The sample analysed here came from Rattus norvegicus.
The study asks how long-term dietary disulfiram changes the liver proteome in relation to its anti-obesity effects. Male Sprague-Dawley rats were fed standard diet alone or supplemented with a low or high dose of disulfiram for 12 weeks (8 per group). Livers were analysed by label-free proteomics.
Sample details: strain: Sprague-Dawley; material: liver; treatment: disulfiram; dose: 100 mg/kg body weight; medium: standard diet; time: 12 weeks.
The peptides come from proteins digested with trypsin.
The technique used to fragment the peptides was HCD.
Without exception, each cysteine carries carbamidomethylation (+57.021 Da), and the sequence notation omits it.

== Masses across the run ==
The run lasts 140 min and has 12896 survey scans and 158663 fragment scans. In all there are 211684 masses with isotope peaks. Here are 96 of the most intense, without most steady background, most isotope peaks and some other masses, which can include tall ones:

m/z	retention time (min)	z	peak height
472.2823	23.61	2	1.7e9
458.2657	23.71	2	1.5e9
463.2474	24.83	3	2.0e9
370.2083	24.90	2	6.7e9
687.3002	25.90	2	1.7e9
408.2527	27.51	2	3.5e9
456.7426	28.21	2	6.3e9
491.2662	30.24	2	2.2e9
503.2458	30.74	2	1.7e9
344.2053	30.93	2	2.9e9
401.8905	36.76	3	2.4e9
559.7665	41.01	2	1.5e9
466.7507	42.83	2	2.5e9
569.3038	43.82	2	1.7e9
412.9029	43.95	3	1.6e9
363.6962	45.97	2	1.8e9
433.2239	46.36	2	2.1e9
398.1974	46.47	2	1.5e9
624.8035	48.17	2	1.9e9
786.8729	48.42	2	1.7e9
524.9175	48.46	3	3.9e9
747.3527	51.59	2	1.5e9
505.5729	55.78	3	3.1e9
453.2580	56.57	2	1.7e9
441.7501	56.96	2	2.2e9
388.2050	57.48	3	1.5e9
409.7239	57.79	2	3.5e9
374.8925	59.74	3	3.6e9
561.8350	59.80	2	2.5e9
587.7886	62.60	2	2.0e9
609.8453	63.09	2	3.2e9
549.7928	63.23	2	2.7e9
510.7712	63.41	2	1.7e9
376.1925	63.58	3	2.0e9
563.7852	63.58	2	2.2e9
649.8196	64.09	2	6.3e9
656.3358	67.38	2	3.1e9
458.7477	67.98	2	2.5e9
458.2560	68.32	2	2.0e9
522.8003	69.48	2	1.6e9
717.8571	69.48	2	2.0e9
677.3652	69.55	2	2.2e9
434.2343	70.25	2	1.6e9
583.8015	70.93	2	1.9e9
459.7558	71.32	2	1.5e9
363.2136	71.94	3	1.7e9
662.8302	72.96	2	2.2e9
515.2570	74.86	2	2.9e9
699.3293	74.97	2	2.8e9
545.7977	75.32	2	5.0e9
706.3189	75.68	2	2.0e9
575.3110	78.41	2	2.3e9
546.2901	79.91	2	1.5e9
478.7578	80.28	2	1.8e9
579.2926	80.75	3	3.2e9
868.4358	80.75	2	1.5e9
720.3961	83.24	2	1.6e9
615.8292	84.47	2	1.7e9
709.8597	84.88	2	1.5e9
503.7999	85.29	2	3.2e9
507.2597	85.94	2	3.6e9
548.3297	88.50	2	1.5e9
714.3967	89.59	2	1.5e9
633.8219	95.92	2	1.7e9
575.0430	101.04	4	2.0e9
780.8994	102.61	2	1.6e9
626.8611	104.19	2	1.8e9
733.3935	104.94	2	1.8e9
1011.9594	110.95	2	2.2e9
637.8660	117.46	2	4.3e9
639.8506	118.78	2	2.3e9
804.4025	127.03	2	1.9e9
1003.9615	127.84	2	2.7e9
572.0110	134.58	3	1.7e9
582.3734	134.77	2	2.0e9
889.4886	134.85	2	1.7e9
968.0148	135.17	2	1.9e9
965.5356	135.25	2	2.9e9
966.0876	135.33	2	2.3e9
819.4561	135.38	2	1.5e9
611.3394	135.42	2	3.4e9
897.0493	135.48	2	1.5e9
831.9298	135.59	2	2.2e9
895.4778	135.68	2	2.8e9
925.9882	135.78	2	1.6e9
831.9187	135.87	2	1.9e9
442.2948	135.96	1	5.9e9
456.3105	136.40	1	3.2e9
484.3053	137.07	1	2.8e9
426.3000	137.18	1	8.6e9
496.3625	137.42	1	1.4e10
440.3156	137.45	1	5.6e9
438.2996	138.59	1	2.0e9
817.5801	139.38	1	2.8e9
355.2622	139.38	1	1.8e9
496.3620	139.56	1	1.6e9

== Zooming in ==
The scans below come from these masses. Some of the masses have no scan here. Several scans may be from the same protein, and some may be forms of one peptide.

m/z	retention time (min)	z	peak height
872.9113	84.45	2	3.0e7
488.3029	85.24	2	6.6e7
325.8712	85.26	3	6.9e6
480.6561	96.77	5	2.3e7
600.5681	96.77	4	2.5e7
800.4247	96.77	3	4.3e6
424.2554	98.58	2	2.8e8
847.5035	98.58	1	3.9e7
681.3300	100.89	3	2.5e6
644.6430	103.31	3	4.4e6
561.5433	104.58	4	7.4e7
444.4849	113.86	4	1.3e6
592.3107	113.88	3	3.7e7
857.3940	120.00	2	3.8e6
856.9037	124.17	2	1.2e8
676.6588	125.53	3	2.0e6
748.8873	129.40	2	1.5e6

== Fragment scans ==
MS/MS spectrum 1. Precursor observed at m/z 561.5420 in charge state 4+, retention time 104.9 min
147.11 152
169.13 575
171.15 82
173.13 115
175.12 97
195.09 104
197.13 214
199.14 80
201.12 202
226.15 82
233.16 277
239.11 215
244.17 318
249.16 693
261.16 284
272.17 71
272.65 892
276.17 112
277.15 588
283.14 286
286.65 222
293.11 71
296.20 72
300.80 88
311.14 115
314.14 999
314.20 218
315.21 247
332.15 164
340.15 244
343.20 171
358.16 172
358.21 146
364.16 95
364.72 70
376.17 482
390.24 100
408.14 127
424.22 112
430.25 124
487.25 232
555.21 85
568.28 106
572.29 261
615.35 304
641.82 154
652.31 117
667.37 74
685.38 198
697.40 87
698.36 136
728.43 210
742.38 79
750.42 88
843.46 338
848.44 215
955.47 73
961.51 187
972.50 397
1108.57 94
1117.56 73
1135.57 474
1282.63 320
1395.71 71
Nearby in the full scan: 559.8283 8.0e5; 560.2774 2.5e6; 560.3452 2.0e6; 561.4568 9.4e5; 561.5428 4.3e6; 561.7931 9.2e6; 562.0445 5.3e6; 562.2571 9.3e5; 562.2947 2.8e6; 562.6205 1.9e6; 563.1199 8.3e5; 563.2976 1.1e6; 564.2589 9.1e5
Marked peaks: 147.11 is y(1) | 244.17 is y(2) | 358.21 is y(3) | 487.25 is y(4) | 615.35 is y(5) | 728.43 is y(6) | 364.72 is y(6)++ | 843.46 is y(7) | 972.50 is y(8) | 1135.57 is y(9) | 568.28 is y(9)++ | 1282.63 is y(10) | 641.82 is y(10)++ | 1395.71 is y(11) | 698.36 is y(11)++ | 239.11 is b(2) | 376.17 is b(3) | 572.29 is b(5) | 286.65 is b(5)++ | 685.38 is b(6) | 343.20 is b(6)++ | 848.44 is b(7) | 226.15 is y(2)-H2O | 955.47 is y(8)-NH3 | 1117.56 is y(9)-H2O | 358.16 is b(3)-H2O | 667.37 is b(6)-H2O | 169.13 is int PV-CO | 197.13 is int PV | 233.16 is int LF-CO | 249.16 is int LY-CO | 261.16 is int LF | 277.15 is int LY | 283.14 is int FY-CO | 293.11 is int YE | 311.14 is int FY | 390.24 is int LYL | 408.14 is int YED | 424.22 is int YLF | 555.21 is int FYED
Suggested sequence: HTHPVLYLFYEDIKENPK
Probability: 99%
Other contenders: nothing close
Source protein: Sulfotransferase 1A1 (Sult1a1, P17988)

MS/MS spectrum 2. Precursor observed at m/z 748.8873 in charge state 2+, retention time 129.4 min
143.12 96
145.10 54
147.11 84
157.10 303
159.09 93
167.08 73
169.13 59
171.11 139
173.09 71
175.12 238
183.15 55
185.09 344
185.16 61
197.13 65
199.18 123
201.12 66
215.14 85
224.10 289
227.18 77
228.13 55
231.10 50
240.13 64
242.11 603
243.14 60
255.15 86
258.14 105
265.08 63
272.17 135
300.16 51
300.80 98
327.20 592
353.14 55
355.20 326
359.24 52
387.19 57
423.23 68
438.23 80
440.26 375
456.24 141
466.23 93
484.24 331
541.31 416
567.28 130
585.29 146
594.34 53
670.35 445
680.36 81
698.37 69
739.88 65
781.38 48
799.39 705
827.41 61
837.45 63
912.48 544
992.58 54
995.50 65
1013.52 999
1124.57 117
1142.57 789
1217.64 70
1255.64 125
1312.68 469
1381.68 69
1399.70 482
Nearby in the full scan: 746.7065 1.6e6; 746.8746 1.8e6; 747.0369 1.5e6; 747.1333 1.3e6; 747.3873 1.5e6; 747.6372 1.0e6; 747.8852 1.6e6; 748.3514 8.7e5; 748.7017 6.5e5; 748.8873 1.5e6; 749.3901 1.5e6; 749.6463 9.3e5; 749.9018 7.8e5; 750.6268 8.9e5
Marked peaks: 175.12 is y(1) | 272.17 is y(2) | 440.26 is y(4) | 541.31 is y(5) | 670.35 is y(6) | 799.39 is y(7) | 912.48 is y(8) | 1013.52 is y(9) | 1142.57 is y(10) | 1312.68 is y(12) | 1399.70 is y(13) | 185.09 is b(2) | 242.11 is b(3) | 355.20 is b(4) | 484.24 is b(5) | 585.29 is b(6) | 698.37 is b(7) | 827.41 is b(8) | 255.15 is y(2)-NH3 | 423.23 is y(4)-NH3 | 781.38 is y(7)-H2O | 1124.57 is y(10)-H2O | 167.08 is b(2)-H2O | 224.10 is b(3)-H2O | 466.23 is b(5)-H2O | 567.28 is b(6)-H2O | 680.36 is b(7)-H2O | 157.10 is a(2) | 327.20 is a(4) | 456.24 is a(5) | 739.88 is prec-H2O++ | 143.12 is int GL-CO | 171.11 is int GL | 197.13 is int TL-H2O | 215.14 is int TL | 231.10 is int ET | 240.13 is int SGL-H2O | 243.14 is int LE | 258.14 is int SGL | 300.16 is int GLE | 387.19 is int SGLE
Suggested sequence: PSGLETLEETPAPR
Probability: 99%
Other contenders: nothing close
Source protein: Sulfotransferase 1A1 (Sult1a1, P17988)

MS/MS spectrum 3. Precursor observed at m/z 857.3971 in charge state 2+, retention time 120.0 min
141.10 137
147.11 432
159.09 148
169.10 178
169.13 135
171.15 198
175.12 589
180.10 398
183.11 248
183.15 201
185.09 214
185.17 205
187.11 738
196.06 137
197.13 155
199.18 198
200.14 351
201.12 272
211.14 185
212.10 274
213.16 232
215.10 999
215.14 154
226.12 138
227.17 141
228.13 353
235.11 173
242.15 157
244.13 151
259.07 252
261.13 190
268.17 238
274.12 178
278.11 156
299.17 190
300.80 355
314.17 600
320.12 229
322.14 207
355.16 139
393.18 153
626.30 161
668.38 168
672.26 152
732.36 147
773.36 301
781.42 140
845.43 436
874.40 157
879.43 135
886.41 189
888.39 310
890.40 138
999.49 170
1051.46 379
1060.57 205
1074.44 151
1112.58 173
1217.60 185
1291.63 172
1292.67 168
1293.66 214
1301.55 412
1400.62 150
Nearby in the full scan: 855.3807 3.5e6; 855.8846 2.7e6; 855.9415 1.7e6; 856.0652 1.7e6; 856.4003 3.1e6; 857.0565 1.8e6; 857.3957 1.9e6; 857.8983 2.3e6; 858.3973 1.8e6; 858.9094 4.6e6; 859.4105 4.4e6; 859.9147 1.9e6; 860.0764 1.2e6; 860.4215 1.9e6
Marked peaks: 147.11 is y(1) | 626.30 is y(5) | 773.36 is y(6) | 888.39 is y(7) | 1051.46 is y(8) | 1301.55 is y(10) | 1400.62 is y(11) | 215.10 is b(2) | 314.17 is b(3) | 200.14 is y(2)-H2O | 201.12 is y(2)-NH3 | 187.11 is a(2)
Suggested sequence: DVVVSYYN(deam)FYNMAK
Probability: 99%
Other contenders: nothing close
Source protein: Sulfotransferase 1A1 (Sult1a1, P17988)

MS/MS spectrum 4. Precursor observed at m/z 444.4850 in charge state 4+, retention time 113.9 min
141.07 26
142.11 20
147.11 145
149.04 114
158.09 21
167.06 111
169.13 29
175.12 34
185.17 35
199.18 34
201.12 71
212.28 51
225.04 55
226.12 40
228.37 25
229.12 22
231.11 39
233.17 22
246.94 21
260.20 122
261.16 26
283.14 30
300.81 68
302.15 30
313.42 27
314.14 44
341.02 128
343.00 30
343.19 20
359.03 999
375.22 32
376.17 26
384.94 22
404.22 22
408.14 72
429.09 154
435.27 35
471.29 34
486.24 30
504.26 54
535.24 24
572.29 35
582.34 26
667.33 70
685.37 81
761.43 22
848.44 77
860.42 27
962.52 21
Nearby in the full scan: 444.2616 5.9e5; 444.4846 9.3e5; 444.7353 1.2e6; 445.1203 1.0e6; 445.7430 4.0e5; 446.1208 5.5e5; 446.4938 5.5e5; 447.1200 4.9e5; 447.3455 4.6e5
Relative to scan 1, the neutral mass is about 468.23 Da lighter. The peaks in common include that scan's b(3), b(5), b(6), b(6)++, b(7) and y(1). Shifted by that mass: scan 1's y(6) to 260.20 (y(2) here), y(7) to 375.22 (y(3) here), y(8) to 504.26 (y(4) here), y(9) to 667.33 (y(5) here).
Marked peaks: 147.11 is y(1) | 260.20 is y(2) | 375.22 is y(3) | 504.26 is y(4) | 667.33 is y(5) | 376.17 is b(3) | 572.29 is b(5) | 685.37 is b(6) | 343.19 is b(6)++ | 848.44 is b(7) | 408.14 is int YED
Suggested sequence: HTHPVLYLFYEDIK
Probability: 99%
Other contenders: nothing close
Source protein: Sulfotransferase 1A1 (Sult1a1, P17988)

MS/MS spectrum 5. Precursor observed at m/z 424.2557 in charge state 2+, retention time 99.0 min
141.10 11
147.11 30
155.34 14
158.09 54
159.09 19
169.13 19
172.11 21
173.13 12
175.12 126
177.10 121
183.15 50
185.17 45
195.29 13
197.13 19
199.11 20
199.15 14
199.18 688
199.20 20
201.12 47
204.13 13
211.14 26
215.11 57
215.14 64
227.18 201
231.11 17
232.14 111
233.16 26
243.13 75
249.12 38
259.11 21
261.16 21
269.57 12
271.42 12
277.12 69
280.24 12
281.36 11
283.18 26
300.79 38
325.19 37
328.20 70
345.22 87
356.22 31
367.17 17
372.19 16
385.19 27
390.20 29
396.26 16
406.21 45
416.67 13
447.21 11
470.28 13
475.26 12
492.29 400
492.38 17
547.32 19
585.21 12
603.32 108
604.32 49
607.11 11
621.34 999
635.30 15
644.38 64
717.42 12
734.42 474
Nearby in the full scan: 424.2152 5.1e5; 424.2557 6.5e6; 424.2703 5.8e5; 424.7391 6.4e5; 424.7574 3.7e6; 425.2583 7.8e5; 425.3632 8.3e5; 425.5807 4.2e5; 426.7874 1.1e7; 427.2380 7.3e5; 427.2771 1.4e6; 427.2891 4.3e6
Marked peaks: 175.12 is y(1) | 232.14 is y(2) | 345.22 is y(3) | 492.29 is y(4) | 621.34 is y(5) | 734.42 is y(6) | 227.18 is b(2) | 356.22 is b(3) | 158.09 is y(1)-NH3 | 215.11 is y(2)-NH3 | 328.20 is y(3)-NH3 | 475.26 is y(4)-NH3 | 603.32 is y(5)-H2O | 199.18 is a(2) | 215.14 is int LE-CO | 233.16 is int FL-CO | 243.13 is int LE | 249.12 is int EF-CO | 259.11 is int EF-H2O | 261.16 is int FL | 277.12 is int EF | 372.19 is int LEF-H2O | 390.20 is int LEF
Suggested sequence: ILEFLGR
Probability: 98%
Other contenders: nothing close
Source protein: Sulfotransferase 1A1 (Sult1a1, P17988)

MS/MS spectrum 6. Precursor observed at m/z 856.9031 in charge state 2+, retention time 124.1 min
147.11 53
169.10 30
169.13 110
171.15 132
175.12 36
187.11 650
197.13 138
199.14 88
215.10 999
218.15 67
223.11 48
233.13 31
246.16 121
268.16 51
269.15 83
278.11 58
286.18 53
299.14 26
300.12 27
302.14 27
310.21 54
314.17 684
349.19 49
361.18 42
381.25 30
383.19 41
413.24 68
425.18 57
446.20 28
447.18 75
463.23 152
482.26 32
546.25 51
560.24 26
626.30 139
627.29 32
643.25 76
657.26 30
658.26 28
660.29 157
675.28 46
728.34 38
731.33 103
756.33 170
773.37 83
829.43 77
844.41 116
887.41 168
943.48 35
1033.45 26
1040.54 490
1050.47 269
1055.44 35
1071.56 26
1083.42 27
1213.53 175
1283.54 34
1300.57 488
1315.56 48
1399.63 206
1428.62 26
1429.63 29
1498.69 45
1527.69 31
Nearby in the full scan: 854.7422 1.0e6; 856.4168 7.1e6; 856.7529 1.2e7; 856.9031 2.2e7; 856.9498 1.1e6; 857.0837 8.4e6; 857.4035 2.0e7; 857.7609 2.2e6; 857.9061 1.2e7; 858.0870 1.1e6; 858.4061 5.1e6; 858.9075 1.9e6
Compared with scan 3, this peptide measures about 0.99 Da lighter. Shared peaks include scan 3's b(2), b(3), y(1), y(5) and y(6). Moved by the same mass: that scan's y(7) to 887.41, y(8) to 1050.47, y(10) to 1300.57, y(11) to 1399.63.
Marked peaks: 147.11 is y(1) | 218.15 is y(2) | 349.19 is y(3) | 463.23 is y(4) | 626.30 is y(5) | 773.37 is y(6) | 887.41 is y(7) | 1050.47 is y(8) | 1213.53 is y(9) | 1300.57 is y(10) | 1399.63 is y(11) | 215.10 is b(2) | 314.17 is b(3) | 413.24 is b(4) | 446.20 is y(4)-NH3 | 756.33 is y(6)-NH3 | 1033.45 is y(8)-NH3 | 1283.54 is y(10)-NH3 | 482.26 is b(5)-H2O | 187.11 is a(2) | 286.18 is a(3) | 171.15 is int VV-CO | 199.14 is int VV | 278.11 is int YN | 425.18 is int YNF
Suggested sequence: DVVVSYYNFYNMAK
Probability: 99%
Other contenders: nothing close
Source protein: Sulfotransferase 1A1 (Sult1a1, P17988)
Probable co-eluting peptide: FNDEHIPDSPYLVPVIAPSDDAR/3 at m/z 856.41, with 175.12 is y(1) | 246.16 is y(2) | 361.18 is y(3) | 643.25 is b(5) | 660.29 is y(6) | 731.33 is y(7) | 844.41 is y(8) | 943.48 is y(9) | 1040.54 is y(10) | 1055.44 is b(9) | 1315.56 is b(11)

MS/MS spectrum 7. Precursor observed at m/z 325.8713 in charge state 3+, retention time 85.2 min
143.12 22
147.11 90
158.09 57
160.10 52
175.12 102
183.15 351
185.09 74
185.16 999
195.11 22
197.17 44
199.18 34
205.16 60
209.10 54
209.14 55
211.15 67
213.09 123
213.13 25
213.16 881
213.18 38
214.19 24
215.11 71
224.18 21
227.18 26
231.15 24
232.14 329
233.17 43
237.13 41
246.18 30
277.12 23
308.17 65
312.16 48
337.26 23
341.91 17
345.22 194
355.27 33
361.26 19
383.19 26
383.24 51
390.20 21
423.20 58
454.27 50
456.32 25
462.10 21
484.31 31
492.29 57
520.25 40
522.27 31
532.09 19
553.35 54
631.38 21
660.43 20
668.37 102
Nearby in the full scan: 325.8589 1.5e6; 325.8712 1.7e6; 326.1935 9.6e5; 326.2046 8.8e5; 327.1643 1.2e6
Compared with scan 5, the neutral mass is about 128.10 Da heavier. Shared peaks include scan 5's y(1), y(2), y(3) and y(4). Shifted by that mass: that scan's b(2) to 355.27 (b(3) here), b(3) to 484.31 (b(4) here).
Marked peaks: 175.12 is y(1) | 232.14 is y(2) | 345.22 is y(3) | 492.29 is y(4) | 355.27 is b(3) | 484.31 is b(4) | 631.38 is b(5) | 158.09 is y(1)-NH3 | 215.11 is y(2)-NH3 | 337.26 is b(3)-H2O | 214.19 is a(2) | 456.32 is a(4)
Suggested sequence: KILEFLGR
Probability: 99%
Other contenders: nothing close
Source protein: Sulfotransferase 1A1 (Sult1a1, P17988)

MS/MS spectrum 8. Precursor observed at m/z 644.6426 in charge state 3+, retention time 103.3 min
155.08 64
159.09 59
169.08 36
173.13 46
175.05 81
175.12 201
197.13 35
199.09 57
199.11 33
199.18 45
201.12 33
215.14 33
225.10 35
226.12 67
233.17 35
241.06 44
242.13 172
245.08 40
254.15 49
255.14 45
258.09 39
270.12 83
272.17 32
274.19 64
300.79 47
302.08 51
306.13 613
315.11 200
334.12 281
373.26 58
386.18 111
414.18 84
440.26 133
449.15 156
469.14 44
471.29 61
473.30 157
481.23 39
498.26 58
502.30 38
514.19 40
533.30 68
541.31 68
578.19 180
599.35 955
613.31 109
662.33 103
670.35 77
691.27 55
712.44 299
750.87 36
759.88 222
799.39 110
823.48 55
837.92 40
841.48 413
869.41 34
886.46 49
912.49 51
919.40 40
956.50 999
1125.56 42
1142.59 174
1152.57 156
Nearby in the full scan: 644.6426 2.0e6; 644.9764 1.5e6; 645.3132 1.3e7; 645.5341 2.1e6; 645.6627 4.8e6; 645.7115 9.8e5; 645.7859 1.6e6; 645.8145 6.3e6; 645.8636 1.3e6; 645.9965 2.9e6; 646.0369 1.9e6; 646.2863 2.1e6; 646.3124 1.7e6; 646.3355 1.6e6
Compared with scan 2, the neutral mass is about 435.15 Da heavier. Shared peaks include scan 2's y(1), y(2), y(4), y(5), y(6) and y(7). Moved by the same mass: that scan's b(5) to 919.40 (b(9) here).
Marked peaks: 175.12 is y(1) | 272.17 is y(2) | 440.26 is y(4) | 541.31 is y(5) | 670.35 is y(6) | 799.39 is y(7) | 759.88 is y(14)++ | 837.92 is y(16)++ | 258.09 is b(2) | 315.11 is b(3) | 414.18 is b(4) | 919.40 is b(9) | 255.14 is y(2)-NH3 | 498.26 is y(9)-H2O++ | 750.87 is y(14)-H2O++ | 386.18 is a(4)
Suggested sequence: CPGVPSGLETLEETPAPR plus a sodium ion in place of a proton (+21.982 Da), site not determined
Probability: 90%
Other contenders: nothing close
Source protein: Sulfotransferase 1A1 (Sult1a1, P17988)

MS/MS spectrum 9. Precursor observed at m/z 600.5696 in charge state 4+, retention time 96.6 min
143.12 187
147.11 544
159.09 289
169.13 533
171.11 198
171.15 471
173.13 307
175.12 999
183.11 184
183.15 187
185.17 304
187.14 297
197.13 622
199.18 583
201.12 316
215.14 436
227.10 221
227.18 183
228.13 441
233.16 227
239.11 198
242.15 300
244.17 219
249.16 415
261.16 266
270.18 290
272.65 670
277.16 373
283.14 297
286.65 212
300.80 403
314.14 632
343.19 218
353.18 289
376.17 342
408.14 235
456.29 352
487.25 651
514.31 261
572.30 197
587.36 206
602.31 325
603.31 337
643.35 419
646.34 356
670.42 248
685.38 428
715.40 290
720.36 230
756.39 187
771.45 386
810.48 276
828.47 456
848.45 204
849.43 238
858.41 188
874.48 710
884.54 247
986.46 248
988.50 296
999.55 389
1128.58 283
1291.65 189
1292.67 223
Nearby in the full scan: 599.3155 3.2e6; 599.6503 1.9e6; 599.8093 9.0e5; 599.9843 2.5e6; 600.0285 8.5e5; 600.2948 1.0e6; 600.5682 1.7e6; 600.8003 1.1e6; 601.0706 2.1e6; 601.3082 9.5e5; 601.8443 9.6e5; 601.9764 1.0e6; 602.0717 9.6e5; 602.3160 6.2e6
Against scan 1, the neutral mass is about 156.11 Da heavier. The peaks in common include scan 1's b(2), b(3), b(5), b(5)++, b(6), b(6)++ and b(7). Shifted by that mass: that scan's y(3) to 514.31 (y(4) here), y(4) to 643.35 (y(5) here), y(5) to 771.45 (y(6) here), y(6) to 884.54 (y(7) here), y(7) to 999.55 (y(8) here).
Marked peaks: 175.12 is y(1) | 514.31 is y(4) | 643.35 is y(5) | 771.45 is y(6) | 884.54 is y(7) | 999.55 is y(8) | 1128.58 is y(9) | 1291.65 is y(10) | 646.34 is y(10)++ | 239.11 is b(2) | 376.17 is b(3) | 572.30 is b(5) | 286.65 is b(5)++ | 685.38 is b(6) | 343.19 is b(6)++ | 848.45 is b(7) | 849.43 is y(13)-NH3++ | 408.14 is int YED
Suggested sequence: HTHPVLYLFYEDIKENPKR
Probability: 99%
Other contenders: nothing close
Source protein: Sulfotransferase 1A1 (Sult1a1, P17988)

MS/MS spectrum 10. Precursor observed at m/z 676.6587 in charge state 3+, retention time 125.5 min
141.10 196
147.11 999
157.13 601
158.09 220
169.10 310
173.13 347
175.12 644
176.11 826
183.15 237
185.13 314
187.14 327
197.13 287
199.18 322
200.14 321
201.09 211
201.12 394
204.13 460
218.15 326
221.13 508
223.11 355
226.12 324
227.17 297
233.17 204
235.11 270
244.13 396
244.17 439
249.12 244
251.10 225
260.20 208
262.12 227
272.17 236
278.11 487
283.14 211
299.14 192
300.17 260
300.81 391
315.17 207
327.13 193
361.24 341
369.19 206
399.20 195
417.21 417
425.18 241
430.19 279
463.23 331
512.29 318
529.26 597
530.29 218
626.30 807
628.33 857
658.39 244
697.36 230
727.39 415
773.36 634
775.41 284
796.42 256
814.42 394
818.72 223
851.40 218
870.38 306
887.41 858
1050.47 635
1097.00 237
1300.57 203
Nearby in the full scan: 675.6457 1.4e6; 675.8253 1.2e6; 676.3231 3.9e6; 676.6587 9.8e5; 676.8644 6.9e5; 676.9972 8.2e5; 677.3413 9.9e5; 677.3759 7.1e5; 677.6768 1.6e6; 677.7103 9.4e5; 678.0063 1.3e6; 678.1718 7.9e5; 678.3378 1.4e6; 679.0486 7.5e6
Marked peaks: 147.11 is y(1) | 218.15 is y(2) | 463.23 is y(4) | 626.30 is y(5) | 773.36 is y(6) | 887.41 is y(7) | 1050.47 is y(8) | 1300.57 is y(10) | 315.17 is b(3) | 430.19 is b(4) | 529.26 is b(5) | 628.33 is b(6) | 727.39 is b(7) | 814.42 is b(8) | 200.14 is y(2)-H2O | 201.12 is y(2)-NH3 | 870.38 is y(7)-NH3 | 796.42 is b(8)-H2O | 399.20 is b(8)-NH3++ | 425.18 is int YNF
Suggested sequence: N(deam)AKDVVVSYYNFYNMAK as its M+1 isotope
Probability: 90%
Other contenders: nothing close
Source protein: Sulfotransferase 1A1 (Sult1a1, P17988)

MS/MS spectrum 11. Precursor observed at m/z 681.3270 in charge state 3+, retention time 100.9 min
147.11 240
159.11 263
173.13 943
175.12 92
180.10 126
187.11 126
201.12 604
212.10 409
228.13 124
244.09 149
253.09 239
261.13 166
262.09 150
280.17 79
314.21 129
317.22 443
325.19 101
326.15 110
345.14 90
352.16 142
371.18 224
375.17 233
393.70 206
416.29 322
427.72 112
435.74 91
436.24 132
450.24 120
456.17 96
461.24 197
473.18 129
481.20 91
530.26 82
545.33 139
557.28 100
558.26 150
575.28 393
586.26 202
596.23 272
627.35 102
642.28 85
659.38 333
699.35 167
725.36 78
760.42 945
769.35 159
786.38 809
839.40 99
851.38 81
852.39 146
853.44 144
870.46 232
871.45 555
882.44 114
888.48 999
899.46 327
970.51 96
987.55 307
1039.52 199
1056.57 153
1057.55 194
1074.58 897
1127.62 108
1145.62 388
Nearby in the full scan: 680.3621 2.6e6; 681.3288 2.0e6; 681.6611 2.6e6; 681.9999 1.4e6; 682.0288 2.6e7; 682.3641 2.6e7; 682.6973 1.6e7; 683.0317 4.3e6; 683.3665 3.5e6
Marked peaks: 147.11 is y(1) | 627.35 is b(6) | 839.40 is b(14)++ | 201.12 is y(2)-NH3 | 725.36 is y(6)-CH4SO
Suggested sequence: NAKDVVVSYYNFYNM(ox)AK
Probability: 50%
Other contenders: other (prob. 50%)
Source protein: Sulfotransferase 1A1 (Sult1a1, P17988), if the peptide is right
Probable co-eluting peptide: TVLM(ox)NPNIASVQTNEVGLK/3 at m/z 682.03, with 314.21 is b(3) | 317.22 is y(3) | 416.29 is y(4) | 461.24 is b(4) | 545.33 is y(5) | 575.28 is b(5) | 760.42 is y(7) | 786.38 is b(7) | 888.48 is y(8) | 899.46 is b(8) | 987.55 is y(9) | 1074.58 is y(10) | 1145.62 is y(11)

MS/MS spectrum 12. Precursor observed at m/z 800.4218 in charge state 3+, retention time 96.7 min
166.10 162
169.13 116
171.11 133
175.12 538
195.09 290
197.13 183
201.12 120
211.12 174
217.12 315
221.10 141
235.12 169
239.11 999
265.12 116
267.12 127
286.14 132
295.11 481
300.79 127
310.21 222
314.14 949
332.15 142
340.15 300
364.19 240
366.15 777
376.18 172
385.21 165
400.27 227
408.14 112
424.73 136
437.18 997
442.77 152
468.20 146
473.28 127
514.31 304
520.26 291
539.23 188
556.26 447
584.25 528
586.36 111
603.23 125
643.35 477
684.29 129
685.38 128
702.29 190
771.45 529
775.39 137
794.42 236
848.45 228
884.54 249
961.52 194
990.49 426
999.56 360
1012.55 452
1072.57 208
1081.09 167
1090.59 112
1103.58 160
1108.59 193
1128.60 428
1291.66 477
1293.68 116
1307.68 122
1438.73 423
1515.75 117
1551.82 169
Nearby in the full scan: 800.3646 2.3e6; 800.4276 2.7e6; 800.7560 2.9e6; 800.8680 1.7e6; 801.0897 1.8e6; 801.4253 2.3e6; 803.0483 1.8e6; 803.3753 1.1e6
Same neutral mass as scan 9, at another charge and at about the same time. Recurring here: scan 9's y(1), y(4), y(5), y(6), y(7), y(8), y(9) and y(10).
Marked peaks: 175.12 is y(1) | 400.27 is y(3) | 514.31 is y(4) | 643.35 is y(5) | 771.45 is y(6) | 884.54 is y(7) | 442.77 is y(7)++ | 999.56 is y(8) | 1128.60 is y(9) | 1291.66 is y(10) | 1438.73 is y(11) | 1551.82 is y(12) | 1012.55 is y(16)++ | 1081.09 is y(17)++ | 239.11 is b(2) | 376.18 is b(3) | 685.38 is b(6) | 848.45 is b(7) | 424.73 is b(7)++ | 961.52 is b(8) | 1108.59 is b(9) | 1515.75 is b(12) | 1072.57 is y(17)-NH3++ | 221.10 is b(2)-H2O | 1090.59 is b(9)-H2O | 211.12 is a(2) | 794.42 is prec-H2O+++ | 169.13 is int PV-CO | 197.13 is int PV | 235.12 is int HP | 310.21 is int PVL | 586.36 is int PVLYL
Suggested sequence: HTHPVLYLFYEDIKENPKR
Probability: 99%
Other contenders: nothing close
Source protein: Sulfotransferase 1A1 (Sult1a1, P17988)

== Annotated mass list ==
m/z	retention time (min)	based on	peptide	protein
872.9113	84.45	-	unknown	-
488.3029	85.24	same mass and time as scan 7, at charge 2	KILEFLGR	Sult1a1
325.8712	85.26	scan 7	KILEFLGR	Sult1a1
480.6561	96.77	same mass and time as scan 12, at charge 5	HTHPVLYLFYEDIKENPKR	Sult1a1
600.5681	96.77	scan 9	HTHPVLYLFYEDIKENPKR	Sult1a1
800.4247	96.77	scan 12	HTHPVLYLFYEDIKENPKR	Sult1a1
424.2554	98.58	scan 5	ILEFLGR	Sult1a1
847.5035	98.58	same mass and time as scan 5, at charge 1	ILEFLGR	Sult1a1
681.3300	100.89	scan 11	NAKDVVVSYYNFYNM(ox)AK (uncertain)	Sult1a1, if the peptide is right
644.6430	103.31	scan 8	CPGVPSGLETLEETPAPR with a sodium ion in place of a proton (+21.982 Da) (unlocalised)	Sult1a1
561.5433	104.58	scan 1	HTHPVLYLFYEDIKENPK	Sult1a1
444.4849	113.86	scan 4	HTHPVLYLFYEDIK	Sult1a1
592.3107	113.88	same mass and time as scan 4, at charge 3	HTHPVLYLFYEDIK	Sult1a1
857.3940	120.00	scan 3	DVVVSYYN(deam)FYNMAK	Sult1a1
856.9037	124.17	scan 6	DVVVSYYNFYNMAK	Sult1a1
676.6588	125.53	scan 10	N(deam)AKDVVVSYYNFYNMAK as its M+1 isotope	Sult1a1
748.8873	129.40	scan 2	PSGLETLEETPAPR	Sult1a1

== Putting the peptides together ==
- Scans 1, 2, 3, 4, 5, 6, 7, 8, 9, 10 and 12: 9 peptides of Sulfotransferase 1A1 (Sult1a1, P17988). These scans cover residues 82-99, 127-143, 180-198 and 202-209 of its 291 residues. Scan 11 may belong here too.